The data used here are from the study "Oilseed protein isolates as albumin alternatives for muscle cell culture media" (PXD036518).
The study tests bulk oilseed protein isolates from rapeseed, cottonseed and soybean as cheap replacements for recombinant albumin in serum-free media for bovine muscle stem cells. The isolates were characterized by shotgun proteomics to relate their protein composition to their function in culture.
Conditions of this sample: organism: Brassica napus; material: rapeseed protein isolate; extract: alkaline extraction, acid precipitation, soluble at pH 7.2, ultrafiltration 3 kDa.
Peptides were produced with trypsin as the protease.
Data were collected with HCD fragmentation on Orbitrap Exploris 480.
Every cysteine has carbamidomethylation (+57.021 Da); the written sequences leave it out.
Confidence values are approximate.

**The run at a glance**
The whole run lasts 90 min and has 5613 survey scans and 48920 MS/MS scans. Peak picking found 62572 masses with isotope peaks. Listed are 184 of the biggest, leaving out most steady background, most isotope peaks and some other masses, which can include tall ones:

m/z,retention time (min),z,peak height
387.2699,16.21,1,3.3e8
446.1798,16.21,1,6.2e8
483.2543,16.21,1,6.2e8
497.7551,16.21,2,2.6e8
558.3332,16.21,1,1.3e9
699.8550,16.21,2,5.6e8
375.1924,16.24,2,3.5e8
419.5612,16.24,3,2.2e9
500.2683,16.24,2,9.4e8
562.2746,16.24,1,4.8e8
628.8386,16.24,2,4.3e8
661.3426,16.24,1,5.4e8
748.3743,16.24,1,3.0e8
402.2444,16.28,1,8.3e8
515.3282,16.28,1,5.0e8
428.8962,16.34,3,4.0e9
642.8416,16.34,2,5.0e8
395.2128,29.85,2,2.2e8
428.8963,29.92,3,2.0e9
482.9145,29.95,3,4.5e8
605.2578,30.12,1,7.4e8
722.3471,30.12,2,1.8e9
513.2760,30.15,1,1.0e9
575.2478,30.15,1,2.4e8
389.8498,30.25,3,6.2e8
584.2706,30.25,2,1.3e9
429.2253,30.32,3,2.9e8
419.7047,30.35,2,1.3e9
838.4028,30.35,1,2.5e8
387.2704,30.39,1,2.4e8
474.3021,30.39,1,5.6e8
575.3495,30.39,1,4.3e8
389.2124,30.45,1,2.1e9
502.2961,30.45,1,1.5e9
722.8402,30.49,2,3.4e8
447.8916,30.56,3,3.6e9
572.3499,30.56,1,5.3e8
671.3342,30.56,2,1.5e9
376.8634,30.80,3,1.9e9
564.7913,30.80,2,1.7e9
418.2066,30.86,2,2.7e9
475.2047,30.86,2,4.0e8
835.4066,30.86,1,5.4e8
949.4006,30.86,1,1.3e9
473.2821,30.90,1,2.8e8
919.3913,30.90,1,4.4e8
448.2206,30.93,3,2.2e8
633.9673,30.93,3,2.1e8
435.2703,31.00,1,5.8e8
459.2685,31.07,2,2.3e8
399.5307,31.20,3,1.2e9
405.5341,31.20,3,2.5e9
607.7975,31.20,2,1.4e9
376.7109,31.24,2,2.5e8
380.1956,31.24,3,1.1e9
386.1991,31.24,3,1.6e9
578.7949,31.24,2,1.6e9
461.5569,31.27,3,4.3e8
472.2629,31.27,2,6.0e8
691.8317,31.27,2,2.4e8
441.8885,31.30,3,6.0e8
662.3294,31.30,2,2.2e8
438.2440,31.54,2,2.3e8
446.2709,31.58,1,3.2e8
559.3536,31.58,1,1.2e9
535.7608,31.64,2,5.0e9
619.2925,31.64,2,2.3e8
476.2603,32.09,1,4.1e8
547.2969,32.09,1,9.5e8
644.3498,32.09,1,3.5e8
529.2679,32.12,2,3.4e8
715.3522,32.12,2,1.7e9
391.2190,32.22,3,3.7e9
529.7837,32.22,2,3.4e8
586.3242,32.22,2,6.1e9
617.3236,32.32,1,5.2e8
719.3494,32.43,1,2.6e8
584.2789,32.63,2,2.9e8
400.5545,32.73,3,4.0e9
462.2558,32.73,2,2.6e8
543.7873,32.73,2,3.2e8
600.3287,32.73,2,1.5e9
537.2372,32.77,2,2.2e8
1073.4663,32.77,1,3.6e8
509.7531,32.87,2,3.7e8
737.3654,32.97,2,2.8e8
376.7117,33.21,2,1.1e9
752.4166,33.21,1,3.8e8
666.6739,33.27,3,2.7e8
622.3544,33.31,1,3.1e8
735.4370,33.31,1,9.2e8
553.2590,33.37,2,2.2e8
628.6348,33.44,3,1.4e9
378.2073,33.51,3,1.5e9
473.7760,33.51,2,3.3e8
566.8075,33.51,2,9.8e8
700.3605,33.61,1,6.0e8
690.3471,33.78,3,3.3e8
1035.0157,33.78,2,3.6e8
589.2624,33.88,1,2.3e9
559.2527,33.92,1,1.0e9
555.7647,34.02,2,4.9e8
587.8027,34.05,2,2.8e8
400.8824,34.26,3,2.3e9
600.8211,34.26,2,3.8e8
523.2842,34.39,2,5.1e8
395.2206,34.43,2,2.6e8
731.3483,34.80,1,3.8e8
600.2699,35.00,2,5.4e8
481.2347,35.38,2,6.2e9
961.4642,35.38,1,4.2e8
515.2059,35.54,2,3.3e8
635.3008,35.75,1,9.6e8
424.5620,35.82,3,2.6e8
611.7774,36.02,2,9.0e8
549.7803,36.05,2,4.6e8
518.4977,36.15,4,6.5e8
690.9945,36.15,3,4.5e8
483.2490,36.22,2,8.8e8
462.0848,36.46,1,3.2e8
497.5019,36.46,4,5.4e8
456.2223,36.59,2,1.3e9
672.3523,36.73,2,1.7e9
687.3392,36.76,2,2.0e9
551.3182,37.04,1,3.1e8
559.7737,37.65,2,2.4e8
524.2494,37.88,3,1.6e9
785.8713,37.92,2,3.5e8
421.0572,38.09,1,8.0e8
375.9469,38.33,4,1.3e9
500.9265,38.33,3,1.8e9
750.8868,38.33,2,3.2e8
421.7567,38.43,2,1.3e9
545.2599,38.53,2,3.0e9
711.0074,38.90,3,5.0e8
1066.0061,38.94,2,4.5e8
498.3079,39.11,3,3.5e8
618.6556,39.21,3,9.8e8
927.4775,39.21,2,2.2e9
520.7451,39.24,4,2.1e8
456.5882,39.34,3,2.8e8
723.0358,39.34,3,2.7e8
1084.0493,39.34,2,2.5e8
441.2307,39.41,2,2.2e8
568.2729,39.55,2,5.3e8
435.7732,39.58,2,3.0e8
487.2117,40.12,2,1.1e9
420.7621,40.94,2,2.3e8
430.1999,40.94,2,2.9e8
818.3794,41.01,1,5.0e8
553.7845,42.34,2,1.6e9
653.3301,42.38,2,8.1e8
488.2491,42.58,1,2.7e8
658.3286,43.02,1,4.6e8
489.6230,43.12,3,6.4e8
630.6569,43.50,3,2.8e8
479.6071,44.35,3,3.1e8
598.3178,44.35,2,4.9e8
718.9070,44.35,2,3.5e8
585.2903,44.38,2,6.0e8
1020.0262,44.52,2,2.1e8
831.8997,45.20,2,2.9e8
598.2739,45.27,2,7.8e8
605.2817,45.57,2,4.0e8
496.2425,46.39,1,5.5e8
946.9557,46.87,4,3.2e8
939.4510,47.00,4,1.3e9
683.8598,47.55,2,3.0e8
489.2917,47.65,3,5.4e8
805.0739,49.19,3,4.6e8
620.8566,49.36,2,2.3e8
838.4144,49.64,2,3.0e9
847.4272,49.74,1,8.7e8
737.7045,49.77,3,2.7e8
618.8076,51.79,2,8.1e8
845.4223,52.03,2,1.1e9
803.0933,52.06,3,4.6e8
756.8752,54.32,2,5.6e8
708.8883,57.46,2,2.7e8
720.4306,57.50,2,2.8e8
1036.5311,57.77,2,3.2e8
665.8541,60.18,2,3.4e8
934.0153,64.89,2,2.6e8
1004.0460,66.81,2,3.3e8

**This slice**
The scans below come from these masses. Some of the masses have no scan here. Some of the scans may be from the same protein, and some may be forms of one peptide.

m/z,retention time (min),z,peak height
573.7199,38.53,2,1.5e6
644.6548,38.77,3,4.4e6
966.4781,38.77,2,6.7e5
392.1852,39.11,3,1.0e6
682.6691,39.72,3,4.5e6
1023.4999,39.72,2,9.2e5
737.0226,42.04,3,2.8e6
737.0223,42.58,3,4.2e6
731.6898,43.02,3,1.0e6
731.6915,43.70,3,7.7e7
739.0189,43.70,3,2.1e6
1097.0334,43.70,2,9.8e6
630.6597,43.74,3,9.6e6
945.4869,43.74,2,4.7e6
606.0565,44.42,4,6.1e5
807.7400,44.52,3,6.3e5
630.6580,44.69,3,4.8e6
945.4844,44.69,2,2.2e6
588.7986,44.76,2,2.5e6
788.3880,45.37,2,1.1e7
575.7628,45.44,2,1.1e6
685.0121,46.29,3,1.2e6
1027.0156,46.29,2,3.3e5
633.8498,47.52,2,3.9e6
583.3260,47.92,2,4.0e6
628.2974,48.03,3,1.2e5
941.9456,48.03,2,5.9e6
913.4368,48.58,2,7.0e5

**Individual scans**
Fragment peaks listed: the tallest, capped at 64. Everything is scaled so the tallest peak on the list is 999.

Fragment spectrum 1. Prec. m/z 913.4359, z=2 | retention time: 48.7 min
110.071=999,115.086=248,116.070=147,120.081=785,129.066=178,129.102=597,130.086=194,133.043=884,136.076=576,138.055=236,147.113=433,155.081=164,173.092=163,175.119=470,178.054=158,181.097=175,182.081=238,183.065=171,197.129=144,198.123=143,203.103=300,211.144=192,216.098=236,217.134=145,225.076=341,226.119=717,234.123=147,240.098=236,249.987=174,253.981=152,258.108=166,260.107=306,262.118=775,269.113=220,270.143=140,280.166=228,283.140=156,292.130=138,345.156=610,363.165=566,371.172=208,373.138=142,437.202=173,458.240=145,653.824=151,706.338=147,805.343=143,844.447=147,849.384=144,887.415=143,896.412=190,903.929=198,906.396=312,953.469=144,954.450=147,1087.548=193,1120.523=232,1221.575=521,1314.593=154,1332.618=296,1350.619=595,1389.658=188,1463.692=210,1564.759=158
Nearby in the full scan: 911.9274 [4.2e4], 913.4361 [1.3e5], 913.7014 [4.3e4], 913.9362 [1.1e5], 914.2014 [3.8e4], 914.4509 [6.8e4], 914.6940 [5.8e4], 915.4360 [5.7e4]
Peaks accounted for: y_1 +Y (182.081), y_2 +S (269.113), y_4 +PA (437.202), y_8 (805.343), y_9 +T (906.396), y_11 +TL (1120.523), y_12 +T (1221.575), y_13 +E (1350.619), y_14 +I (1463.692), y_15 +T (1564.759), b_2 +FN (262.118), b_3 +T (363.165), b_6 +IET (706.338), b_12 (1332.618), b_13 +G (1389.658), b_3-H2O (345.156), b_4-H2O (458.240), a_2 (234.123), internal GP (155.081), internal TT (203.103), internal NT (216.098), internal GPA (226.119), H immonium (110.071), F immonium (120.081), Y immonium (136.076)
Possible identities:
1. FNTIETTLTHSSGPASY | near certain, 99%

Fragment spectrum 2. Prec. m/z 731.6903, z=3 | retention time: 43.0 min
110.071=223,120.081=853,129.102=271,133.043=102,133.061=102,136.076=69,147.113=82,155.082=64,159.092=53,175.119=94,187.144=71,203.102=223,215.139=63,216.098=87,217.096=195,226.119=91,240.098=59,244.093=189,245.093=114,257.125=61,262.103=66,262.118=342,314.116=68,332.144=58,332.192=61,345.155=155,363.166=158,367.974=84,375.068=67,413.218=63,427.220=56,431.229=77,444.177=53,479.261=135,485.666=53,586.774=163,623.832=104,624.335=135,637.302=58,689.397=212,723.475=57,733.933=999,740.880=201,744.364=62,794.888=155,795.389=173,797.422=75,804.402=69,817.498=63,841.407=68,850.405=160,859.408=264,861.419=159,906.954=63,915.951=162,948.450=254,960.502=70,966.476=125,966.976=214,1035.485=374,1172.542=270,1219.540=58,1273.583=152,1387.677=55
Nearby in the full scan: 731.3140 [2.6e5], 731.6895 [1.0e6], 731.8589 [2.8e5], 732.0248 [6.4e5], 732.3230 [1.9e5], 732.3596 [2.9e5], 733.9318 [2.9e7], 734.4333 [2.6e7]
Against scan 1, this peptide measures about 367.19 Da heavier. The peaks in common include scan 1's b_2 and b_3. Moved by the same mass: that scan's y_4 to 804.402 (y_8 here), y_8 to 1172.542 (y_12 here), y_9 to 1273.583 (y_13 here).
Peaks accounted for: y_1 +R (175.119), y_8 (804.402), y_9 +G (861.419), y_10 +S (948.450), y_11 +S (1035.485), y_12 +H (1172.542), y_12^2 (586.774), y_13 +T (1273.583), y_13^2 (637.302), y_15^2 +TL (744.364), y_16^2 +T (794.888), y_17^2 +E (859.408), y_18^2 +I (915.951), y_19^2 +T (966.476), b_2 +FN (262.118), b_3 +T (363.166), y_17-H2O^2 (850.405), y_18-H2O^2 (906.954), b_2-NH3 (245.093), b_3-H2O (345.155), internal GP (155.082), internal TI-CO (187.144), internal TT (203.102), internal TI (215.139), internal NT (216.098), internal GPA (226.119), internal ETT (332.144), H immonium (110.071), F immonium (120.081), Y immonium (136.076), y_16^2 13C (795.389), y_19^2 13C (966.976)
Possible identities:
1. FNTIETTLTHSSGPASYGGPR | near certain, 99%

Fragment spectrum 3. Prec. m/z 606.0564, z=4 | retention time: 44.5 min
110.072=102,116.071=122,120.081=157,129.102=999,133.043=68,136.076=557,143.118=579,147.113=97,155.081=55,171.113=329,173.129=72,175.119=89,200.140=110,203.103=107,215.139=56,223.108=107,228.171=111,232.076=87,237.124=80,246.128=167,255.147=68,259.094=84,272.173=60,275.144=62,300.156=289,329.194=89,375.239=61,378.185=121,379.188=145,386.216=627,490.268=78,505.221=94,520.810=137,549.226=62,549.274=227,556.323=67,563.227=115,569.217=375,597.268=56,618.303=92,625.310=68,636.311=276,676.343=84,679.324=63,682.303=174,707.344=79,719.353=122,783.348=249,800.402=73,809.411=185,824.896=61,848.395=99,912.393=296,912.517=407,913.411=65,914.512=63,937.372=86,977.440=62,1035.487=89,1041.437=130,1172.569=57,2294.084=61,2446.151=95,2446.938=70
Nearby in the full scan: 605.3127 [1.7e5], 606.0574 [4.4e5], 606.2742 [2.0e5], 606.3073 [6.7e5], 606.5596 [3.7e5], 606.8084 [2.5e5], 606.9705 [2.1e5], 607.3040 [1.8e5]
Compared with scan 2, this peptide measures about 228.15 Da heavier. Recurring here: that scan's y_1 and y_11. Moved by the same mass: that scan's b_2 to 490.268 (b_4 here).
Peaks accounted for: y_1 +R (175.119), y_2 +P (272.173), y_3 +G (329.194), y_4 +G (386.216), y_5 +Y (549.274), y_5^2 (275.144), y_6 +S (636.311), y_7 +A (707.344), y_11 (1035.487), b_2 +VK (228.171), b_3 +F (375.239), b_4 +N[Deamidated] (490.268), b_15^2 (809.411), y_2-NH3 (255.147), y_6-H2O (618.303), b_4-NH3^2 (237.124), b_15-H2O^2 (800.402), H immonium (110.072), F immonium (120.081), Y immonium (136.076)
Possible identities:
1. VKFN[Deamidated]TIETTLTHSSGPASYGGPR | near certain, 98%

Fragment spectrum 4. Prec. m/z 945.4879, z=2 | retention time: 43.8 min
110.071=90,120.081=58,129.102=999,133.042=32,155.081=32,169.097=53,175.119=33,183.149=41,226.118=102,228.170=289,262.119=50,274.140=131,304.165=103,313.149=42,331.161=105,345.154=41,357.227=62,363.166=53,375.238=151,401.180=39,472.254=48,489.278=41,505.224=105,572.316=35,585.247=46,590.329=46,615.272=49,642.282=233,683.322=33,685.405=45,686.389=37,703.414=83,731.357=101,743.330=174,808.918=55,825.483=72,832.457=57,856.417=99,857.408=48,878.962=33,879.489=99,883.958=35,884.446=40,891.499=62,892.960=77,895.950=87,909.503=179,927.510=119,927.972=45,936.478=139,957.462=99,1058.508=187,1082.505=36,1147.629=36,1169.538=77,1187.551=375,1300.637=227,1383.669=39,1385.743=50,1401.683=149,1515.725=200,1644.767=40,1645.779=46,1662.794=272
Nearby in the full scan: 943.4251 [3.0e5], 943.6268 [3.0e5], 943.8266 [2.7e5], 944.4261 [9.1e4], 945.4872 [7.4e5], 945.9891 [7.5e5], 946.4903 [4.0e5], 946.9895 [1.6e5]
Peaks accounted for: y_3 +PAS (274.140), y_4 +G (331.161), y_6 +SS (505.224), y_7 +H (642.282), y_8 +T (743.330), y_9 +L (856.417), y_10 +T (957.462), y_11 +T (1058.508), y_12 +E (1187.551), y_13 +I (1300.637), y_14 +T (1401.683), y_15 +N (1515.725), y_16 +F (1662.794), y_17^2 +K (895.950), b_2 +VK (228.170), b_3 +F (375.238), b_4 +N (489.278), b_5 +T (590.329), b_6 +I (703.414), b_7 +E (832.457), b_10 +TTL (1147.629), b_12 +TH (1385.743), b_15^2 +SSG (808.918), b_17^2 +PA (892.960), y_4-H2O (313.149), y_12-H2O (1169.538), y_14-H2O (1383.669), y_16-NH3 (1645.779), b_3-H2O (357.227), b_4-NH3 (472.254), b_5-H2O (572.316), b_6-H2O (685.405), b_6-NH3 (686.389), b_17-H2O^2 (883.958), b_17-NH3^2 (884.446), precursor-H2O^2 (936.478), internal GP (155.081), internal PA (169.097), internal GPA (226.118), internal FN (262.119), internal FNT-H2O (345.154), internal FNT (363.166), H immonium (110.071), F immonium (120.081)
Possible identities:
1. VKFNTIETTLTHSSGPAS | near certain, 99%

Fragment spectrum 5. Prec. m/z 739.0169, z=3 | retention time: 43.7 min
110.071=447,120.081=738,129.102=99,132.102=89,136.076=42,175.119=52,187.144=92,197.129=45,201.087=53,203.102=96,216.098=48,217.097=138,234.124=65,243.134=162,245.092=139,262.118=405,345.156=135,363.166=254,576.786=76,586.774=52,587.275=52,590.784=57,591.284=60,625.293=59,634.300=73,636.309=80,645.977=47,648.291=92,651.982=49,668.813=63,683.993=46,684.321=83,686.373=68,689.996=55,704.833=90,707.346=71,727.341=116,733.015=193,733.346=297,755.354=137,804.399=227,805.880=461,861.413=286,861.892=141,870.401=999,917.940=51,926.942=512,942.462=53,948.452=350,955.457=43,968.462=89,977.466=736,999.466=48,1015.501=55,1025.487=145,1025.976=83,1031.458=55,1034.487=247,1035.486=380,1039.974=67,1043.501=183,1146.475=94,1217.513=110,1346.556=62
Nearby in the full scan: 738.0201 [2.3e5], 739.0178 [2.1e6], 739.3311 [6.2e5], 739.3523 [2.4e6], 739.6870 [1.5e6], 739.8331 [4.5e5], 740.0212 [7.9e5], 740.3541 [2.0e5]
Peaks accounted for: none
Possible identities: none found

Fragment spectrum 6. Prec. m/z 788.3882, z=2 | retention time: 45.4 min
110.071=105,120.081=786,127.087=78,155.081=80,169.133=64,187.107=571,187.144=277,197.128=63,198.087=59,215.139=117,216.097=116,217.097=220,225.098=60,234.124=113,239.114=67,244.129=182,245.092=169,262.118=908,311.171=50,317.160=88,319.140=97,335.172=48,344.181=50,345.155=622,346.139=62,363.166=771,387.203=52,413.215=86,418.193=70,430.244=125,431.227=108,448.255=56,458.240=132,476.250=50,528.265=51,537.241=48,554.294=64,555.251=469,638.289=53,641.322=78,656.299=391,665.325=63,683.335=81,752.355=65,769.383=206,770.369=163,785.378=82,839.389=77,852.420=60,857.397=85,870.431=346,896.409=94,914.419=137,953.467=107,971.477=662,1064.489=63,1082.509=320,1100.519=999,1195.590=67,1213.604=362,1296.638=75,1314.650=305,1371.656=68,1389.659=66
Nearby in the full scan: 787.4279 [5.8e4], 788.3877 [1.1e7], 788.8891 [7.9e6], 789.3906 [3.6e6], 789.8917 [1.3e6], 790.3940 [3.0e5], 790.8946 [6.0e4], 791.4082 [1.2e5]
Against scan 1, the neutral mass is about 250.10 Da lighter. Shared peaks include that scan's b_2, b_3 and b_13. Shifted by that mass: that scan's y_4 to 187.107 (y_2 here), y_8 to 555.251 (y_6 here), y_9 to 656.299 (y_7 here), y_11 to 870.431 (y_9 here), y_12 to 971.477 (y_10 here).
Peaks accounted for: y_2 +PA (187.107), y_3 +G (244.129), y_5 +SS (418.193), y_6 +H (555.251), y_7 +T (656.299), y_8 +L (769.383), y_9 +T (870.431), y_10 +T (971.477), y_11 +E (1100.519), y_12 +I (1213.604), y_13 +T (1314.650), b_2 +FN (262.118), b_3 +T (363.166), b_4 +I (476.250), b_13 (1389.659), y_6-H2O (537.241), y_7-H2O (638.289), y_9-H2O (852.420), y_10-H2O (953.467), y_11-H2O (1082.509), y_12-H2O (1195.590), y_13-H2O (1296.638), b_2-NH3 (245.092), b_3-H2O (345.155), b_3-NH3 (346.139), b_4-H2O (458.240), b_13-H2O (1371.656), a_2 (234.124), a_3 (335.172), a_4 (448.255), internal GP-CO (127.087), internal GP (155.081), internal TI-CO (187.144), internal TI-H2O (197.128), internal NT-H2O (198.087), internal TI (215.139), internal NT (216.097), internal HS (225.098), internal TH (239.114), internal TIE (344.181), H immonium (110.071), F immonium (120.081)
Possible identities:
1. FNTIETTLTHSSGPA | near certain, 99%

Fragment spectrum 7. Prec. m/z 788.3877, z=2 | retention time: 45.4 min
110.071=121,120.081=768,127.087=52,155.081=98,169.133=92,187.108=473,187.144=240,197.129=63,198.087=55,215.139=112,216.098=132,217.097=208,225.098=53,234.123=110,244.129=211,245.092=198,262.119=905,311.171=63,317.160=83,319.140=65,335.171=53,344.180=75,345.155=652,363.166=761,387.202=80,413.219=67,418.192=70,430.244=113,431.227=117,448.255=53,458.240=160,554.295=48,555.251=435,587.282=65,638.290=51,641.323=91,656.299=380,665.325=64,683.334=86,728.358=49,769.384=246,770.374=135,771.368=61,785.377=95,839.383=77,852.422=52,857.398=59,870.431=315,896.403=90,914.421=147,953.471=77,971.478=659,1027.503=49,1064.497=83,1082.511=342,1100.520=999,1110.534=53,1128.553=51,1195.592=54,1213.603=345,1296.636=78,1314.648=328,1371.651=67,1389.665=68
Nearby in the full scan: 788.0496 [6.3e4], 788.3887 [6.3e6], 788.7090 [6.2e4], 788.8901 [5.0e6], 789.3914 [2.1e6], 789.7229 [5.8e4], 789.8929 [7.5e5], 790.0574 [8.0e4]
Same precursor as scan 6 and at about the same time. The peaks in common include scan 6's y_6, y_7, y_8, y_9, y_10, y_11, y_12 and y_13.
Peaks accounted for: y_2 +PA (187.108), y_3 +G (244.129), y_5 +SS (418.192), y_6 +H (555.251), y_7 +T (656.299), y_8 +L (769.384), y_9 +T (870.431), y_10 +T (971.478), y_11 +E (1100.520), y_12 +I (1213.603), y_13 +T (1314.648), b_2 +FN (262.119), b_3 +T (363.166), b_13 (1389.665), y_7-H2O (638.290), y_9-H2O (852.422), y_10-H2O (953.471), y_11-H2O (1082.511), y_12-H2O (1195.592), y_13-H2O (1296.636), b_2-NH3 (245.092), b_3-H2O (345.155), b_4-H2O (458.240), b_5-H2O (587.282), b_13-H2O (1371.651), a_2 (234.123), a_3 (335.171), internal GP-CO (127.087), internal GP (155.081), internal TI-CO (187.144), internal TI-H2O (197.129), internal NT-H2O (198.087), internal TI (215.139), internal NT (216.098), internal HS (225.098), internal TIE (344.180), H immonium (110.071), F immonium (120.081)
Possible identities:
1. FNTIETTLTHSSGPA | near certain, 99%

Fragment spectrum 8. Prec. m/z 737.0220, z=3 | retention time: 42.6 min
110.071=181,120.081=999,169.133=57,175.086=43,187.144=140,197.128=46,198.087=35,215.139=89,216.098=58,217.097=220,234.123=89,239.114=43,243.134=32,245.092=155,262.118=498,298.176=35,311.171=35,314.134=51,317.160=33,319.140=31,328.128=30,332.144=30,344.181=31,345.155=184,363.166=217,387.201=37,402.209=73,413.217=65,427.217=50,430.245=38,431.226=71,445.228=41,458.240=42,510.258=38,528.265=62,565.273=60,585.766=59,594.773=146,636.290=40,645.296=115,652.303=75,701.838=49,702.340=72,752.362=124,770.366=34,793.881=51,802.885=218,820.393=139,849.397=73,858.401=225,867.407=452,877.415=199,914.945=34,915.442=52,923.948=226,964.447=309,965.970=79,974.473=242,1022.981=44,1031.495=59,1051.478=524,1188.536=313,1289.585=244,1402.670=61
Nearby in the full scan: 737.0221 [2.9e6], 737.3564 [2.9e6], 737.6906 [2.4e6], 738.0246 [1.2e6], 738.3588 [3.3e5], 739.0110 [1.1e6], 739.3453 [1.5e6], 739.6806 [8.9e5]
Relative to scan 2, this peptide measures about 16.00 Da heavier. Shared peaks include that scan's b_2 and b_3. Moved by the same mass: that scan's y_8 to 820.393, y_9 to 877.415, y_10 to 964.447, y_11 to 1051.478, y_12 to 1188.536.
Peaks accounted for: y_4 (402.209), y_5 +Y (565.273), y_6 +S (652.303), y_8 +PA (820.393), y_9 +G (877.415), y_10 +S (964.447), y_11 +S (1051.478), y_12 +H (1188.536), y_12^2 (594.773), y_13 +T (1289.585), y_13^2 (645.296), y_14 +L (1402.670), y_14^2 (701.838), y_15^2 +T (752.362), y_16^2 +T (802.885), y_17^2 +E (867.407), y_18^2 +I (923.948), y_19^2 +T (974.473), y_20^2 +N (1031.495), b_2 +FN (262.118), b_3 +T (363.166), y_12-H2O^2 (585.766), y_13-H2O^2 (636.290), y_16-H2O^2 (793.881), y_17-H2O^2 (858.401), y_18-H2O^2 (914.945), y_18-NH3^2 (915.442), y_20-NH3^2 (1022.981), b_2-NH3 (245.092), b_3-H2O (345.155), b_4-H2O (458.240), a_2 (234.123), internal TI-CO (187.144), internal TI-H2O (197.128), internal NT-H2O (198.087), internal TI (215.139), internal NT (216.098), internal TH (239.114), internal IE (243.134), internal ETT-H2O (314.134), internal ETT (332.144), internal TIE (344.181), internal TIET (445.228), H immonium (110.071), F immonium (120.081), y_14^2 13C (702.340)
Possible identities:
1. FNTIETTLTHSSGPASYGGP[Oxidation]R | likely, 70%
2. none of these | long shot, 30%

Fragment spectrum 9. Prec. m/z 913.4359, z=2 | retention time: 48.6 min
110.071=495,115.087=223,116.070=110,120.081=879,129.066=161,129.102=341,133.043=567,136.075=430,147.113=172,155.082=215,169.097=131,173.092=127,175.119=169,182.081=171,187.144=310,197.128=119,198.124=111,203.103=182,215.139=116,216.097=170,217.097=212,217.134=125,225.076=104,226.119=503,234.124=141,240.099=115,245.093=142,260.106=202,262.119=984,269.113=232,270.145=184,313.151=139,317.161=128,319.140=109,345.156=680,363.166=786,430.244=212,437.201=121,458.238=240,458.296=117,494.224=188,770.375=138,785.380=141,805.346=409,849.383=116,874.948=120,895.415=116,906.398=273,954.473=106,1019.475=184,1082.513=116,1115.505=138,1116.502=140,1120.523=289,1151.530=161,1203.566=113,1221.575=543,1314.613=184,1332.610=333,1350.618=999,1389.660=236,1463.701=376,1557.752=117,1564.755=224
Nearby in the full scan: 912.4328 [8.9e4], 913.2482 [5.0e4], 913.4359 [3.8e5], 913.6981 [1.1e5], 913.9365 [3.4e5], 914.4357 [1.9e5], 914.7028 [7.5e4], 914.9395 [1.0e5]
The same precursor as scan 1 and at about the same time. The peaks in common include scan 1's y_4, y_8, y_9, y_11, y_12, y_13, y_14 and y_15.
Peaks accounted for: y_1 +Y (182.081), y_2 +S (269.113), y_4 +PA (437.201), y_5 +G (494.224), y_8 +HSS (805.346), y_9 +T (906.398), y_10 +L (1019.475), y_11 +T (1120.523), y_12 +T (1221.575), y_13 +E (1350.618), y_14 +I (1463.701), y_15 +T (1564.755), b_2 +FN (262.119), b_3 +T (363.166), b_13 (1389.660), b_15 +PA (1557.752), y_12-H2O (1203.566), y_13-H2O (1332.610), b_2-NH3 (245.093), b_3-H2O (345.156), b_4-H2O (458.238), b_15-H2O^2 (770.375), a_2 (234.124), internal GP (155.082), internal PA (169.097), internal TI-CO (187.144), internal TI-H2O (197.128), internal TT (203.103), internal TI (215.139), internal NT (216.097), internal GPA (226.119), internal SGPA (313.151), H immonium (110.071), F immonium (120.081), Y immonium (136.075)
Possible identities:
1. FNTIETTLTHSSGPASY | near certain, 99%

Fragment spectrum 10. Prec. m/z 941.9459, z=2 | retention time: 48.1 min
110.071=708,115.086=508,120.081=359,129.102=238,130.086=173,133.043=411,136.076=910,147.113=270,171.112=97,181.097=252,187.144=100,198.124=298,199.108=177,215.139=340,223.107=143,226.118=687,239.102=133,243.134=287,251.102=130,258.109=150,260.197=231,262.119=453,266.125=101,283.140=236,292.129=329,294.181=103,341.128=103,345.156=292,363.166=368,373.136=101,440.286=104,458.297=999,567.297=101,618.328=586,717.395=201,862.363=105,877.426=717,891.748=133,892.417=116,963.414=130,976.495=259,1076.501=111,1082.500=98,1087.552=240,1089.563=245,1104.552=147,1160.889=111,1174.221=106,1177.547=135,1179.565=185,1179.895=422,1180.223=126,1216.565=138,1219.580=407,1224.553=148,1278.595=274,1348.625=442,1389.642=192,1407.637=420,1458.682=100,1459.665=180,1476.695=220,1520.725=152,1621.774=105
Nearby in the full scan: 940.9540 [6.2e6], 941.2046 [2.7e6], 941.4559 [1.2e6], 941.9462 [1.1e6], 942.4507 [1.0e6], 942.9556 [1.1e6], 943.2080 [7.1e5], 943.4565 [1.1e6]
Relative to scan 1, the neutral mass is about 57.02 Da heavier. Recurring here: that scan's b_2 and b_3. Moved by the same mass: scan 1's y_1 to 239.102 (y_2 here), y_8 to 862.363 (y_9 here), y_9 to 963.414 (y_10 here), y_11 to 1177.547 (y_12 here), y_12 to 1278.595 (y_13 here).
Peaks accounted for: y_2 +YG (239.102), y_9 (862.363), y_10 +T (963.414), y_11 +L (1076.501), y_12 +T (1177.547), y_13 +T (1278.595), y_14 +E (1407.637), y_15 +I (1520.725), y_16 +T (1621.774), b_2 +FN (262.119), b_3 +T (363.166), b_3-H2O (345.156), internal GPA (226.118), H immonium (110.071), F immonium (120.081), Y immonium (136.076)
Possible identities:
1. FNTIETTLTHSSGPASYG | near certain, 99%

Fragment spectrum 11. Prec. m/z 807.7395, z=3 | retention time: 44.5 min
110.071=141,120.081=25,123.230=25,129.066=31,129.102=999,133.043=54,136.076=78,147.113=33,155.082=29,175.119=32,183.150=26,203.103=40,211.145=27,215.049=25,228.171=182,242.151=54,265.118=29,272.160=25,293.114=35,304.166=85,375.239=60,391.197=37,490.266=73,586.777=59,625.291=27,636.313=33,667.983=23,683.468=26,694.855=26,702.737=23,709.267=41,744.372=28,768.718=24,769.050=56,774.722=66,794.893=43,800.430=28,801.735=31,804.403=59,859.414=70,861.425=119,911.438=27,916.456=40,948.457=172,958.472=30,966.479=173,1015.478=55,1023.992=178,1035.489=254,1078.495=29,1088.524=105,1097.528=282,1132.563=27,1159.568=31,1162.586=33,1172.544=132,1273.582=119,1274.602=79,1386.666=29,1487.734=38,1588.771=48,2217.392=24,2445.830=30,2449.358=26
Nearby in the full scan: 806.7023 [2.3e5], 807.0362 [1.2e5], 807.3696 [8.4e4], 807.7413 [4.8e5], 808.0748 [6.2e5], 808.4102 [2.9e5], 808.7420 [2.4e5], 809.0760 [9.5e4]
Same neutral mass as scan 3, in a different charge state and at about the same time. The peaks in common include scan 3's b_2, b_3, b_4, y_1, y_6 and y_11.
Peaks accounted for: y_1 +R (175.119), y_6 (636.313), y_8 +PA (804.403), y_9 +G (861.425), y_10 +S (948.457), y_11 +S (1035.489), y_12 +H (1172.544), y_12^2 (586.777), y_15 +TLT (1487.734), y_15^2 (744.372), y_16 +T (1588.771), y_16^2 (794.893), y_17^2 +E (859.414), y_19^2 +TI (966.479), y_20^2 +N[Deamidated] (1023.992), y_21^2 +F (1097.528), y_22^3 +K (774.722), b_2 +VK (228.171), b_3 +F (375.239), b_4 +N[Deamidated] (490.266), y_20-NH3^2 (1015.478), y_21-H2O^2 (1088.524), b_2-NH3 (211.145), precursor-H2O^3 (801.735), internal GP (155.082), internal TT (203.103), internal KFN[Deamidated] (391.197), H immonium (110.071), F immonium (120.081), Y immonium (136.076)
Possible identities:
1. VKFN[Deamidated]TIETTLTHSSGPASYGGPR | near certain, 99%

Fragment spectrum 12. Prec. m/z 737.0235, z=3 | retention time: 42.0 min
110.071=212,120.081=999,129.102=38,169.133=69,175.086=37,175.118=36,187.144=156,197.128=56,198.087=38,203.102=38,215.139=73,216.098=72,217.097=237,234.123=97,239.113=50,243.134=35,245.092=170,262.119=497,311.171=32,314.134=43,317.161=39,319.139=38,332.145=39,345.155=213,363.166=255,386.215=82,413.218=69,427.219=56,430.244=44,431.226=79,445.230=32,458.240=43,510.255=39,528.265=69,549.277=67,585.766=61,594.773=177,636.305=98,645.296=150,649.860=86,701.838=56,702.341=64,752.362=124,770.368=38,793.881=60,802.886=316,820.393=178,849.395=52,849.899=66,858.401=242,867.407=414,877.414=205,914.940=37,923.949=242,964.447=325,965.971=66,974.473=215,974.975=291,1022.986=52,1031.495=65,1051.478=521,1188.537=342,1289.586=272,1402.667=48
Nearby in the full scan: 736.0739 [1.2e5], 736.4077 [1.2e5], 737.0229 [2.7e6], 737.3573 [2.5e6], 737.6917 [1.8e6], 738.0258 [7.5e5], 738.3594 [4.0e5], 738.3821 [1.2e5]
Relative to scan 2, this peptide measures about 16.00 Da heavier. Shared peaks include that scan's b_2, b_3 and y_1. Shifted by that mass: scan 2's y_8 to 820.393, y_9 to 877.414, y_10 to 964.447, y_11 to 1051.478, y_12 to 1188.537.
Peaks accounted for: y_1 +R (175.118), y_4 +GGP (386.215), y_5 +Y (549.277), y_6 +S (636.305), y_8 +P[Oxidation]A (820.393), y_9 +G (877.414), y_10 +S (964.447), y_11 +S (1051.478), y_12 +H (1188.537), y_12^2 (594.773), y_13 +T (1289.586), y_13^2 (645.296), y_14 +L (1402.667), y_14^2 (701.838), y_15^2 +T (752.362), y_16^2 +T (802.886), y_17^2 +E (867.407), y_18^2 +I (923.949), y_19^2 +T (974.473), y_20^2 +N (1031.495), b_2 +FN (262.119), b_3 +T (363.166), y_12-H2O^2 (585.766), y_16-H2O^2 (793.881), y_17-H2O^2 (858.401), y_18-H2O^2 (914.940), y_20-NH3^2 (1022.986), b_2-NH3 (245.092), b_3-H2O (345.155), b_4-H2O (458.240), a_2 (234.123), internal TI-CO (187.144), internal TI-H2O (197.128), internal NT-H2O (198.087), internal TT (203.102), internal TI (215.139), internal NT (216.098), internal TH (239.113), internal IE (243.134), internal ETT-H2O (314.134), internal ETT (332.145), internal TIET (445.230), H immonium (110.071), F immonium (120.081), y_14^2 13C (702.341), y_19^2 13C (974.975)
Possible identities:
1. FNTIETTLTHSSGP[Oxidation]ASYGGPR | likely, 75%
2. none of these | long shot, 25%

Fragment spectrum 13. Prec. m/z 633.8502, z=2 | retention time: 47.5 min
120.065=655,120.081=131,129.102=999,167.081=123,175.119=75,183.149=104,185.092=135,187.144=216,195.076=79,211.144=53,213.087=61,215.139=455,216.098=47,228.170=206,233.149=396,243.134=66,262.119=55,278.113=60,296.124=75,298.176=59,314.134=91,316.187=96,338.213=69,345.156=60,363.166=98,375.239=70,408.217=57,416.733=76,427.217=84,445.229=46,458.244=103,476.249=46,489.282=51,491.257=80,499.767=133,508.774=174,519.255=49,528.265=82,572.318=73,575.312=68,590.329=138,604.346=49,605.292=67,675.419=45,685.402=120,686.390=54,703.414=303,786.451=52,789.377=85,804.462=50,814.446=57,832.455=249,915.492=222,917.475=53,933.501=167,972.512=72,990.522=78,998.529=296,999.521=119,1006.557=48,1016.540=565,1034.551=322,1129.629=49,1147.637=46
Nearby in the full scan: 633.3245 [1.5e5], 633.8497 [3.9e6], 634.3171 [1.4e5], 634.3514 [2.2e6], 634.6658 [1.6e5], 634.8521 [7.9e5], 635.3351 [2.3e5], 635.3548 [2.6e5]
Against scan 4, the neutral mass is about 623.28 Da lighter. The peaks in common include that scan's b_2, b_3, b_4, b_5, b_6, b_7 and b_10. Moved by the same mass: that scan's y_9 to 233.149 (y_2 here).
Peaks accounted for: y_1 +T (120.065), y_2 +L (233.149), b_2 +VK (228.170), b_3 +F (375.239), b_4 +N (489.282), b_5 +T (590.329), b_6 +I (703.414), b_7 +E (832.455), b_7^2 (416.733), b_8 +T (933.501), b_9 +T (1034.551), b_10 +L (1147.637), y_2-H2O (215.139), y_3-H2O (316.187), y_10-H2O^2 (575.312), b_2-NH3 (211.144), b_5-H2O (572.318), b_6-H2O (685.402), b_6-NH3 (686.390), b_7-H2O (814.446), b_7-NH3^2 (408.217), b_8-H2O (915.492), b_9-H2O (1016.540), b_9-H2O^2 (508.774), b_10-H2O (1129.629), a_6 (675.419), a_7 (804.462), a_9 (1006.557), internal NT (216.098), internal IE (243.134), internal FN (262.119), internal FNT-H2O (345.156), internal FNT (363.166), internal TIET (445.229), internal FNTI (476.249), F immonium (120.081)
Possible identities:
1. VKFNTIETTLT | near certain, 99%

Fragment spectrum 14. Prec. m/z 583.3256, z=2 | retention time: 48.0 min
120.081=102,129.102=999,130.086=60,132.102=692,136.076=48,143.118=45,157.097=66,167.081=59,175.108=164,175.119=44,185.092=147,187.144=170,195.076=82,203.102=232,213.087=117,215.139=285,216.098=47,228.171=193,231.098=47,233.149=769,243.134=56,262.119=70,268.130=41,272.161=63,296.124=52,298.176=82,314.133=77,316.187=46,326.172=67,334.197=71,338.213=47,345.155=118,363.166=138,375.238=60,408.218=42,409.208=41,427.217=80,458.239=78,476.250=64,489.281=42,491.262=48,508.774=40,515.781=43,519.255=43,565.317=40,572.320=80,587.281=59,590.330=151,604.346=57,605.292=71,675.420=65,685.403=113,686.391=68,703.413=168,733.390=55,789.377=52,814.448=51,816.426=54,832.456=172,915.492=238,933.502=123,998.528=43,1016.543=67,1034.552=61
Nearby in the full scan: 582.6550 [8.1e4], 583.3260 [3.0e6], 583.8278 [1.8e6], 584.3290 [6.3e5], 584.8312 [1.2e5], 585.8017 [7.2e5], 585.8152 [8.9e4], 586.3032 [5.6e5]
Relative to scan 13, the neutral mass is about 101.05 Da lighter. The peaks in common include scan 13's b_2, b_3, b_4, b_5, b_6, b_7, b_8 and b_9. Moved by the same mass: that scan's y_2 to 132.102 (y_1 here).
Peaks accounted for: y_1 +L (132.102), y_2 +T (233.149), y_3 +T (334.197), b_2 +VK (228.171), b_3 +F (375.238), b_4 +N (489.281), b_5 +T (590.330), b_6 +I (703.413), b_7 +E (832.456), b_8 +T (933.502), b_9 +T (1034.552), y_2-H2O (215.139), y_3-H2O (316.187), b_5-H2O (572.320), b_6-H2O (685.403), b_6-NH3 (686.391), b_7-H2O (814.448), b_7-NH3^2 (408.218), b_8-H2O (915.492), b_9-H2O (1016.543), b_9-H2O^2 (508.774), a_6 (675.420), internal TT-CO (175.108), internal TT-H2O (185.092), internal TT (203.102), internal ET-H2O (213.087), internal NT (216.098), internal ET (231.098), internal IE (243.134), internal FN (262.119), internal FNT-H2O (345.155), internal FNT (363.166), internal FNTI (476.250), internal KFNT (491.262), F immonium (120.081)
Possible identities:
1. VKFNTIETTL | near certain, 98%

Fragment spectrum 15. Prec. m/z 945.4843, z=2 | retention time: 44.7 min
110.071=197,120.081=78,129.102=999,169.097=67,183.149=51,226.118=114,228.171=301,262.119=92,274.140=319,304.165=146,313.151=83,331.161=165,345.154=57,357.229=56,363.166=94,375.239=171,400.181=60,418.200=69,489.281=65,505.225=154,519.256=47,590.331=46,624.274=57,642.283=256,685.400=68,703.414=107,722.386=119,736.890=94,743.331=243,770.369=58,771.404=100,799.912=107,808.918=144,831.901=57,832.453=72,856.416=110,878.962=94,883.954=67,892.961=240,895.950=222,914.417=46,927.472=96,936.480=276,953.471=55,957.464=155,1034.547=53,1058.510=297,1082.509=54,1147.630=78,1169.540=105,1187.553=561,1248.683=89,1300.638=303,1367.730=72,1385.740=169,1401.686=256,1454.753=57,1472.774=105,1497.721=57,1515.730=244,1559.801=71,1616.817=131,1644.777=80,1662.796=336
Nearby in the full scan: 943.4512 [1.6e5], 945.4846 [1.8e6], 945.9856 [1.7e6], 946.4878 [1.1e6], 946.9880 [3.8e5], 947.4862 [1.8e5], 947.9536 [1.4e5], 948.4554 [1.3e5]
Same precursor as scan 4. Shared peaks include that scan's y_10, y_11, y_12, y_13, y_14, y_15, y_16 and y_17^2.
Peaks accounted for: y_3 +PAS (274.140), y_4 +G (331.161), y_6 +SS (505.225), y_7 +H (642.283), y_8 +T (743.331), y_9 +L (856.416), y_10 +T (957.464), y_11 +T (1058.510), y_12 +E (1187.553), y_13 +I (1300.638), y_14 +T (1401.686), y_15 +N (1515.730), y_16 +F (1662.796), y_16^2 (831.901), y_17^2 +K (895.950), b_2 +VK (228.171), b_3 +F (375.239), b_4 +N (489.281), b_5 +T (590.331), b_6 +I (703.414), b_7 +E (832.453), b_9 +TT (1034.547), b_10 +L (1147.630), b_11 +T (1248.683), b_12 +H (1385.740), b_13 +S (1472.774), b_13^2 (736.890), b_14 +S (1559.801), b_15 +G (1616.817), b_15^2 (808.918), b_17^2 +PA (892.961), y_4-H2O (313.151), y_5-H2O (400.181), y_7-H2O (624.274), y_12-H2O (1169.540), y_15-H2O (1497.721), y_16-H2O (1644.777), b_3-H2O (357.229), b_6-H2O (685.400), b_12-H2O (1367.730), b_13-H2O (1454.753), b_14-H2O^2 (771.404), b_15-H2O^2 (799.912), b_17-H2O^2 (883.954), precursor-H2O^2 (936.480), internal PA (169.097), internal GPA (226.118), internal FN (262.119), internal FNT-H2O (345.154), internal FNT (363.166), H immonium (110.071), F immonium (120.081)
Possible identities:
1. VKFNTIETTLTHSSGPAS | near certain, 99%

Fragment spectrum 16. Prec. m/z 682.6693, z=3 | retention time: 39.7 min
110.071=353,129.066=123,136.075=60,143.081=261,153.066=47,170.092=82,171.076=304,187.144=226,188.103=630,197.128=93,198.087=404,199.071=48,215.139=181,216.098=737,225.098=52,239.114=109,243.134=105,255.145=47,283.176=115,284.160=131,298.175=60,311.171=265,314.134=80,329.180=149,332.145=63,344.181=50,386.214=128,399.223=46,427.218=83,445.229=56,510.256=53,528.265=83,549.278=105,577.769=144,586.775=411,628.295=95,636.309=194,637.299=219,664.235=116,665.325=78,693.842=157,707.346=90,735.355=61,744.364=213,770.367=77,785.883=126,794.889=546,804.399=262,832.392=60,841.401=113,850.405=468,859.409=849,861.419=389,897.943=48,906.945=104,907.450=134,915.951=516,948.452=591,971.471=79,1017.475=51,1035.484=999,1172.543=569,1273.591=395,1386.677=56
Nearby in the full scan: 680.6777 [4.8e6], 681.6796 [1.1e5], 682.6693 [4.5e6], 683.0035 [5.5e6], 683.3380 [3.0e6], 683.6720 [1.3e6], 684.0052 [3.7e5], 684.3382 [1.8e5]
Against scan 2, this peptide measures about 147.06 Da lighter. The peaks in common include scan 2's y_11, y_12, y_12^2, y_13, y_13^2, y_15^2, y_16^2 and y_18^2. Shifted by that mass: scan 2's b_3 to 216.098 (b_2 here).
Peaks accounted for: y_4 (386.214), y_5 +Y (549.278), y_6 +S (636.309), y_7 +A (707.346), y_8 +P (804.399), y_9 +G (861.419), y_10 +S (948.452), y_11 +S (1035.484), y_12 +H (1172.543), y_12^2 (586.775), y_13 +T (1273.591), y_13^2 (637.299), y_14 +L (1386.677), y_14^2 (693.842), y_15^2 +T (744.364), y_16^2 +T (794.889), y_18^2 +IE (915.951), b_2 +NT (216.098), b_3 +I (329.180), b_17^2 (859.409), y_2-NH3 (255.145), y_11-H2O (1017.475), y_12-H2O^2 (577.769), y_13-H2O^2 (628.295), y_15-H2O^2 (735.355), y_16-H2O^2 (785.883), y_18-H2O^2 (906.945), b_2-H2O (198.087), b_2-NH3 (199.071), b_3-H2O (311.171), b_17-H2O^2 (850.405), a_2 (188.103), internal TI-CO (187.144), internal TI-H2O (197.128), internal TI (215.139), internal HS (225.098), internal TH (239.114), internal IE (243.134), internal ETT-H2O (314.134), internal ETT (332.145), internal TIE (344.181), internal TIET (445.229), H immonium (110.071), Y immonium (136.075), y_18-H2O^2 13C (907.450)
Possible identities:
1. NTIETTLTHSSGPASYGGPR | near certain, 99%

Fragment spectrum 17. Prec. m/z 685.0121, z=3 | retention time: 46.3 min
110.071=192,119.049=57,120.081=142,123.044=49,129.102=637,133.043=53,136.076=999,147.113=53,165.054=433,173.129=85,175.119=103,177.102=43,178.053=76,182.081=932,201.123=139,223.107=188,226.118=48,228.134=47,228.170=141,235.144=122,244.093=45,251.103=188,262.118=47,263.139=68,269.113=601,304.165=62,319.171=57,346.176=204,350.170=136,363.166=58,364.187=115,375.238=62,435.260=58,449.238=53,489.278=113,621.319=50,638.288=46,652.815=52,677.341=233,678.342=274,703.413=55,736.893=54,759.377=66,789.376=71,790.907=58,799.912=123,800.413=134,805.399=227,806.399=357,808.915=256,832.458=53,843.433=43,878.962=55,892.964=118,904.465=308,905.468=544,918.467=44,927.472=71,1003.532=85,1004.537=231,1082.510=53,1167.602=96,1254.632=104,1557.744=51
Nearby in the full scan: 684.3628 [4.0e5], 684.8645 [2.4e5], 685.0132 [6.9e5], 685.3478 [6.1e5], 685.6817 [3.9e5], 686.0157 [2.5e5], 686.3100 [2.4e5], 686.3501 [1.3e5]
Against scan 4, this peptide measures about 163.05 Da heavier. Shared peaks include scan 4's b_2, b_3, b_4, b_6, b_7, b_15^2 and b_17^2.
Peaks accounted for: y_1 +Y (182.081), y_2 +S (269.113), b_2 +VK (228.170), b_3 +F (375.238), b_4 +N (489.278), b_6 +TI (703.413), b_7 +E (832.458), b_13^2 (736.893), b_15^2 +SG (808.915), b_17^2 +PA (892.964), y_2-H2O (251.103), b_15-H2O^2 (799.912), b_18-H2O^2 (927.472), internal GPA (226.118), internal FN (262.118), internal FNT (363.166), H immonium (110.071), F immonium (120.081), Y immonium (136.076), b_15-H2O^2 13C (800.413)
Possible identities:
1. VKFNTIETTLTHSSGPASY | near certain, 98%

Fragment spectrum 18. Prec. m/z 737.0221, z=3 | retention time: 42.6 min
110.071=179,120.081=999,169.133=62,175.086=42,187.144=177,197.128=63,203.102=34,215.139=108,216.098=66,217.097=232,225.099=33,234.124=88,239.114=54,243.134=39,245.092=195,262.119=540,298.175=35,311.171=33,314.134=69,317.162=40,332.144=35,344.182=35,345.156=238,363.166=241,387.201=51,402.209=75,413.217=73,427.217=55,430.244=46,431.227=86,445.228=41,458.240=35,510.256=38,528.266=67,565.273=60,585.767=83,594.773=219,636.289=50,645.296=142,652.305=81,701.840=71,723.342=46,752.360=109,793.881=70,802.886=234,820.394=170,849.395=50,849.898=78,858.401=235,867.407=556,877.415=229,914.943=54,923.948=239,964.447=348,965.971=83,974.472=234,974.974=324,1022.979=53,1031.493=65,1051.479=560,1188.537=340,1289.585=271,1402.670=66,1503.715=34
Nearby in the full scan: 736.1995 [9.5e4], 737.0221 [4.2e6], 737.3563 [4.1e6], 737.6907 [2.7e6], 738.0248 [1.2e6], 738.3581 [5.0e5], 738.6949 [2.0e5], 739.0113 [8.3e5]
Relative to scan 2, the neutral mass is about 16.00 Da heavier. Shared peaks include that scan's b_2 and b_3. Moved by the same mass: scan 2's y_8 to 820.394, y_9 to 877.415, y_10 to 964.447, y_11 to 1051.479, y_12 to 1188.537.
Peaks accounted for: y_4 (402.209), y_5 +Y (565.273), y_6 +S (652.305), y_7 +A (723.342), y_8 +P (820.394), y_9 +G (877.415), y_10 +S (964.447), y_11 +S (1051.479), y_12 +H (1188.537), y_12^2 (594.773), y_13 +T (1289.585), y_13^2 (645.296), y_14 +L (1402.670), y_14^2 (701.840), y_15 +T (1503.715), y_15^2 (752.360), y_16^2 +T (802.886), y_17^2 +E (867.407), y_18^2 +I (923.948), y_19^2 +T (974.472), y_20^2 +N (1031.493), b_2 +FN (262.119), b_3 +T (363.166), y_12-H2O^2 (585.767), y_13-H2O^2 (636.289), y_16-H2O^2 (793.881), y_17-H2O^2 (858.401), y_18-H2O^2 (914.943), y_20-NH3^2 (1022.979), b_2-NH3 (245.092), b_3-H2O (345.156), b_4-H2O (458.240), a_2 (234.124), internal TI-CO (187.144), internal TI-H2O (197.128), internal TT (203.102), internal TI (215.139), internal NT (216.098), internal HS (225.099), internal TH (239.114), internal IE (243.134), internal ETT-H2O (314.134), internal ETT (332.144), internal TIE (344.182), internal TIET (445.228), H immonium (110.071), F immonium (120.081), y_19^2 13C (974.974)
Possible identities:
1. FNTIETTLTHSSGPASYGGP[Oxidation]R | likely, 70%
2. none of these | long shot, 30%

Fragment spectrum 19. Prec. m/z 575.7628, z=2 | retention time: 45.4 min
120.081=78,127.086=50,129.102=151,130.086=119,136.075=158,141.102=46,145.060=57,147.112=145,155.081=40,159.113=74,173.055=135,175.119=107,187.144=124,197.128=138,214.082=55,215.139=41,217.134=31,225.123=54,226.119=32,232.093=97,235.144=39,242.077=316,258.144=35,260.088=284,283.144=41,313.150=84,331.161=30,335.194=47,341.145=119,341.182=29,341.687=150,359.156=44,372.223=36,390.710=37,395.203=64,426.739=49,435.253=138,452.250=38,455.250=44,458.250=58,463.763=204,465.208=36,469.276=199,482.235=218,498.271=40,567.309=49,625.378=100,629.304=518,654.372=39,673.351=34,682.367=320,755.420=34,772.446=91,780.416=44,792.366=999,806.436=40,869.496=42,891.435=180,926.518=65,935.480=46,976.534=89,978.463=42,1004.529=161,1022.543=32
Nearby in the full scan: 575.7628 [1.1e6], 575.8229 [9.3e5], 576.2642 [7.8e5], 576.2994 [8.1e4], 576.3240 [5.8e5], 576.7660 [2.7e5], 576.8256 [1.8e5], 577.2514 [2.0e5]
Peaks accounted for: y_1 +R (175.119), y_3 +GY (395.203), y_4 +S (482.235), y_5 +F (629.304), y_6 +Y (792.366), y_7 +V (891.435), y_8 +S (978.463), b_2 +DG (173.055), b_3 +S (260.088), b_4 +V (359.156), y_4-NH3 (465.208), b_3-H2O (242.077), b_4-H2O (341.145), a_2 (145.060), a_3 (232.093), a_4 (331.161), F immonium (120.081), Y immonium (136.075)
Possible identities:
1. DGSVYFSGYR | near certain, 99%

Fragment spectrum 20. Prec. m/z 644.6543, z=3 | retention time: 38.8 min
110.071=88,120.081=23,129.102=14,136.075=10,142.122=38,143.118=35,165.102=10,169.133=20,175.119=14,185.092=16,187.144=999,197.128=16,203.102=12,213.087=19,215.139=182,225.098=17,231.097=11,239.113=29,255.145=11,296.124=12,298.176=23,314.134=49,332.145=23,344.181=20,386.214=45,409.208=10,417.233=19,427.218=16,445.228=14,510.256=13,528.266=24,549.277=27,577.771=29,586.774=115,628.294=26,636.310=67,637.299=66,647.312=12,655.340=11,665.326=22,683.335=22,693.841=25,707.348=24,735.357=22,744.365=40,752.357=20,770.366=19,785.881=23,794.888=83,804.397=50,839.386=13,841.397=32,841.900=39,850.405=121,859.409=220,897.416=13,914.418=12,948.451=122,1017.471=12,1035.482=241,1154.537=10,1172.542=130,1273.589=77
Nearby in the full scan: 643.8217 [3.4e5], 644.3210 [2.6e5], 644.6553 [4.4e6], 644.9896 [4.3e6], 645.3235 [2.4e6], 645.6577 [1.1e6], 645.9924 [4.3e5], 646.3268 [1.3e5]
Compared with scan 16, this peptide measures about 114.04 Da lighter. Shared peaks include scan 16's y_11, y_12, y_12^2, y_13, y_13^2, y_14^2, y_15^2 and y_16^2. Shifted by that mass: scan 16's b_3 to 215.139 (b_2 here).
Peaks accounted for: y_1 +R (175.119), y_3^2 +GP (165.102), y_4 +G (386.214), y_5 +Y (549.277), y_6 +S (636.310), y_7 +A (707.348), y_8 +P (804.397), y_10 +SG (948.451), y_11 +S (1035.482), y_12 +H (1172.542), y_12^2 (586.774), y_13 +T (1273.589), y_13^2 (637.299), y_14^2 +L (693.841), y_15^2 +T (744.365), y_16^2 +T (794.888), y_17^2 +E (859.409), b_2 +TI (215.139), b_3 +E (344.181), b_4 +T (445.228), y_2-NH3 (255.145), y_11-H2O (1017.471), y_12-H2O (1154.537), y_12-H2O^2 (577.771), y_13-H2O^2 (628.294), y_15-H2O^2 (735.357), y_16-H2O^2 (785.881), y_17-H2O^2 (850.405), b_2-H2O (197.128), b_4-H2O (427.218), b_5-H2O (528.266), b_14-H2O^2 (683.335), a_2 (187.144), a_4 (417.233), internal TT-H2O (185.092), internal TT (203.102), internal ET-H2O (213.087), internal HS (225.098), internal ET (231.097), internal TH (239.113), internal ETT-H2O (314.134), internal ETT (332.145), H immonium (110.071), Y immonium (136.075)
Possible identities:
1. TIETTLTHSSGPASYGGPR | near certain, 99%

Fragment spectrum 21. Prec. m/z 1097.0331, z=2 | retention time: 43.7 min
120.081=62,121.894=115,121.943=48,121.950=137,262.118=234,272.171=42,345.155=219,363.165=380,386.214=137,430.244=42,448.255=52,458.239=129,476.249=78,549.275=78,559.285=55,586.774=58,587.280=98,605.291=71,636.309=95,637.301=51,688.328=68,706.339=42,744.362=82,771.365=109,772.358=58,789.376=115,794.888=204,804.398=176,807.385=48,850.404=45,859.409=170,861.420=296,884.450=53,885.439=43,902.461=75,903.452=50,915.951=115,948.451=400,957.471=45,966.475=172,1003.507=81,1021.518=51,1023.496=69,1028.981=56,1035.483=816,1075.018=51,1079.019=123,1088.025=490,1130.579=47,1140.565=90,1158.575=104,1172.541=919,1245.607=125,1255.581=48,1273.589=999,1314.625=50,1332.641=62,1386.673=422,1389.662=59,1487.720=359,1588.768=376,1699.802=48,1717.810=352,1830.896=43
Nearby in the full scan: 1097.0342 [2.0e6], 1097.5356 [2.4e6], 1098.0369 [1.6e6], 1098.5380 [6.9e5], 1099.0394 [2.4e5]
Same neutral mass as scan 2, in a different charge state. Recurring here: scan 2's y_12^2, y_13, y_13^2, y_15^2, y_16^2, y_17^2, y_18^2 and y_19^2.
Peaks accounted for: y_2 +PR (272.171), y_4 +GG (386.214), y_5 +Y (549.275), y_6 +S (636.309), y_8 +PA (804.398), y_9 +G (861.420), y_10 +S (948.451), y_11 +S (1035.483), y_12 +H (1172.541), y_12^2 (586.774), y_13 +T (1273.589), y_13^2 (637.301), y_14 +L (1386.673), y_15 +T (1487.720), y_15^2 (744.362), y_16 +T (1588.768), y_16^2 (794.888), y_17 +E (1717.810), y_17^2 (859.409), y_18 +I (1830.896), y_18^2 (915.951), y_19^2 +T (966.475), y_20^2 +N (1023.496), b_2 +FN (262.118), b_3 +T (363.165), b_4 +I (476.249), b_5 +E (605.291), b_6 +T (706.339), b_7 +T (807.385), b_9 +LT (1021.518), b_10 +H (1158.575), b_11 +S (1245.607), b_12 +S (1332.641), b_13 +G (1389.662), y_13-H2O (1255.581), y_17-H2O (1699.802), y_17-H2O^2 (850.404), y_19-H2O^2 (957.471), b_3-H2O (345.155), b_4-H2O (458.239), b_5-H2O (587.280), b_6-H2O (688.328), b_7-H2O (789.376), b_8-H2O (902.461), b_8-NH3 (903.452), b_9-H2O (1003.507), b_10-H2O (1140.565), b_12-H2O (1314.625), a_4 (448.255), a_10 (1130.579), precursor-H2O^2 (1088.025), F immonium (120.081)
Possible identities:
1. FNTIETTLTHSSGPASYGGPR | near certain, 99%

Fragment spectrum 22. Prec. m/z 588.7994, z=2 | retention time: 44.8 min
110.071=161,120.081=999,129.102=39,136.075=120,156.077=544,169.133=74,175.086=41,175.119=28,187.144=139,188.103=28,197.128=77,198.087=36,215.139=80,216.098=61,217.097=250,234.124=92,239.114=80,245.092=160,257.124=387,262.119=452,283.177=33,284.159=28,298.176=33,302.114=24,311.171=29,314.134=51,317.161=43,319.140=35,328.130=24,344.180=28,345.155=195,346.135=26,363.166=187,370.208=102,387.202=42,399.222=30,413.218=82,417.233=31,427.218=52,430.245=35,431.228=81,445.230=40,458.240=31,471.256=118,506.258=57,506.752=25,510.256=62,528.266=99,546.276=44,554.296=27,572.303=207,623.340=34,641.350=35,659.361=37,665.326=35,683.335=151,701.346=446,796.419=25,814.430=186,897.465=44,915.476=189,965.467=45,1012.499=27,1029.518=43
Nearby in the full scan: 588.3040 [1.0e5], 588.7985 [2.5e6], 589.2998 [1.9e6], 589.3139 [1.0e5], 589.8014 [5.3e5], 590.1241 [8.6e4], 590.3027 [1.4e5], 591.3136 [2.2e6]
Peaks accounted for: y_1 +H (156.077), y_2 +T (257.124), y_3 +L (370.208), y_4 +T (471.256), y_5 +T (572.303), y_6 +E (701.346), y_7 +L (814.430), y_8 +T (915.476), y_8^2 (458.240), y_9 +N (1029.518), b_2 +FN (262.119), b_3 +T (363.166), y_2-H2O (239.114), y_5-H2O (554.296), y_6-H2O (683.335), y_7-H2O (796.419), y_8-H2O (897.465), y_9-NH3 (1012.499), y_9-H2O^2 (506.258), y_9-NH3^2 (506.752), b_2-NH3 (245.092), b_3-H2O (345.155), a_2 (234.124), internal TL-CO (187.144), internal NT-CO (188.103), internal TL-H2O (197.128), internal NT-H2O (198.087), internal TL (215.139), internal NT (216.098), internal TLE (344.180), internal TTLT (417.233), internal TLET (445.230), H immonium (110.071), F immonium (120.081)
Possible identities:
1. FNTLETTLTH | toss-up, 50%
2. FNTIETTLTH | toss-up, 50%
Leucine and isoleucine cannot be told apart here.

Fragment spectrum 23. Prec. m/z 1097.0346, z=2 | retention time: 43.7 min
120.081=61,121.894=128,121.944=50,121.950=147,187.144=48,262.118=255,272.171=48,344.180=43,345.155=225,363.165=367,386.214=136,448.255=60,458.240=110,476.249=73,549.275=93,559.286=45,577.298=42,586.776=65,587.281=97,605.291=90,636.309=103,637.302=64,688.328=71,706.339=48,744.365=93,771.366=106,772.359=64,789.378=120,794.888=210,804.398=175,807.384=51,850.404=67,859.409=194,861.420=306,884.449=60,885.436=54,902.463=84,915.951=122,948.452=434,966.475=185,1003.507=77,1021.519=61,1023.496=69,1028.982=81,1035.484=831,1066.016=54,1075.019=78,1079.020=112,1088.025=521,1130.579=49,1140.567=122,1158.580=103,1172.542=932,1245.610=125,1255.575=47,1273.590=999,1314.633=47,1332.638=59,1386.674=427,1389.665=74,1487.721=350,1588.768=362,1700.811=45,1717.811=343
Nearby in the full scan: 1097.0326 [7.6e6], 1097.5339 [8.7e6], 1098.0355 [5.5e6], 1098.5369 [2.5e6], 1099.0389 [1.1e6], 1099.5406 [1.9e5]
Same precursor as scan 21 and at about the same time. Recurring here: that scan's y_15^2, y_16, y_16^2, y_17, y_17^2, y_18^2, y_19^2 and y_20^2.
Peaks accounted for: y_2 +PR (272.171), y_4 +GG (386.214), y_5 +Y (549.275), y_6 +S (636.309), y_8 +PA (804.398), y_9 +G (861.420), y_10 +S (948.452), y_11 +S (1035.484), y_12 +H (1172.542), y_12^2 (586.776), y_13 +T (1273.590), y_13^2 (637.302), y_14 +L (1386.674), y_15 +T (1487.721), y_15^2 (744.365), y_16 +T (1588.768), y_16^2 (794.888), y_17 +E (1717.811), y_17^2 (859.409), y_18^2 +I (915.951), y_19^2 +T (966.475), y_20^2 +N (1023.496), b_2 +FN (262.118), b_3 +T (363.165), b_4 +I (476.249), b_5 +E (605.291), b_6 +T (706.339), b_7 +T (807.384), b_9 +LT (1021.519), b_10 +H (1158.580), b_11 +S (1245.610), b_12 +S (1332.638), b_13 +G (1389.665), y_13-H2O (1255.575), y_17-H2O^2 (850.404), b_3-H2O (345.155), b_4-H2O (458.240), b_5-H2O (587.281), b_6-H2O (688.328), b_7-H2O (789.378), b_8-H2O (902.463), b_9-H2O (1003.507), b_10-H2O (1140.567), b_12-H2O (1314.633), a_4 (448.255), a_5 (577.298), a_10 (1130.579), precursor-H2O^2 (1088.025), internal TIE (344.180), F immonium (120.081)
Possible identities:
1. FNTIETTLTHSSGPASYGGPR | near certain, 99%

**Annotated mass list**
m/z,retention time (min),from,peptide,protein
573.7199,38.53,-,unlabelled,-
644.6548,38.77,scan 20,TIETTLTHSSGPASYGGPR,CRUA (or a close relative)
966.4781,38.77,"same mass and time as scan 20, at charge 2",TIETTLTHSSGPASYGGPR,CRUA (or a close relative)
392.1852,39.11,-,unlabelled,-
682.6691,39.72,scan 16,NTIETTLTHSSGPASYGGPR,CRUA (or a close relative)
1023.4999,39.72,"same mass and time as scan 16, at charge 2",NTIETTLTHSSGPASYGGPR,CRUA (or a close relative)
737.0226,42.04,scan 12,FNTIETTLTHSSGP[Oxidation]ASYGGPR (uncertain),"CRUA (or a close relative), if the peptide is right"
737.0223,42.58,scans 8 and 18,FNTIETTLTHSSGPASYGGP[Oxidation]R (uncertain),"CRUA (or a close relative), if the peptide is right"
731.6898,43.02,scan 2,FNTIETTLTHSSGPASYGGPR,CRUA (or a close relative)
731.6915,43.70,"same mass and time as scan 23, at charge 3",FNTIETTLTHSSGPASYGGPR,CRUA (or a close relative)
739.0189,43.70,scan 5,unlabelled,-
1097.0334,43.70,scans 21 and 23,FNTIETTLTHSSGPASYGGPR,CRUA (or a close relative)
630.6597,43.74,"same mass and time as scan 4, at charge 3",VKFNTIETTLTHSSGPAS,CRUA (or a close relative)
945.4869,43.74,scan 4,VKFNTIETTLTHSSGPAS,CRUA (or a close relative)
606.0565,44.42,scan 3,VKFN[Deamidated]TIETTLTHSSGPASYGGPR,CRUA (or a close relative)
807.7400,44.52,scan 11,VKFN[Deamidated]TIETTLTHSSGPASYGGPR,CRUA (or a close relative)
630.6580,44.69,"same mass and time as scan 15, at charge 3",VKFNTIETTLTHSSGPAS,CRUA (or a close relative)
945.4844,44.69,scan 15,VKFNTIETTLTHSSGPAS,CRUA (or a close relative)
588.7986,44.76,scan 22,FNTLETTLTH (I or L uncertain),CRUA (or a close relative)
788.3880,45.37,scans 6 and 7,FNTIETTLTHSSGPA,CRUA (or a close relative)
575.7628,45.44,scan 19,DGSVYFSGYR,C2H2-type domain-containing protein (A0ABQ8BT60)
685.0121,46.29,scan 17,VKFNTIETTLTHSSGPASY,CRUA (or a close relative)
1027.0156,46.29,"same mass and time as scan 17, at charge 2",VKFNTIETTLTHSSGPASY,CRUA (or a close relative)
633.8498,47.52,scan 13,VKFNTIETTLT,CRUA (or a close relative)
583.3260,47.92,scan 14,VKFNTIETTL,CRUA (or a close relative)
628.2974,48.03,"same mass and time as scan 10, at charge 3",FNTIETTLTHSSGPASYG,CRUA (or a close relative)
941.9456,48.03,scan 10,FNTIETTLTHSSGPASYG,CRUA (or a close relative)
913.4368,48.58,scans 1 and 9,FNTIETTLTHSSGPASY,CRUA (or a close relative)

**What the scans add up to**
- Scans 1, 2, 3, 4, 6, 7, 9, 10, 11, 13, 14, 15, 16, 17, 20, 21, 22 and 23: 12 peptides of Cruciferin (CRUA, P11090). These scans cover residues 462-484 of its 488 residues. Each could also come from a close relative. Scans 8, 12 and 18 may belong here too.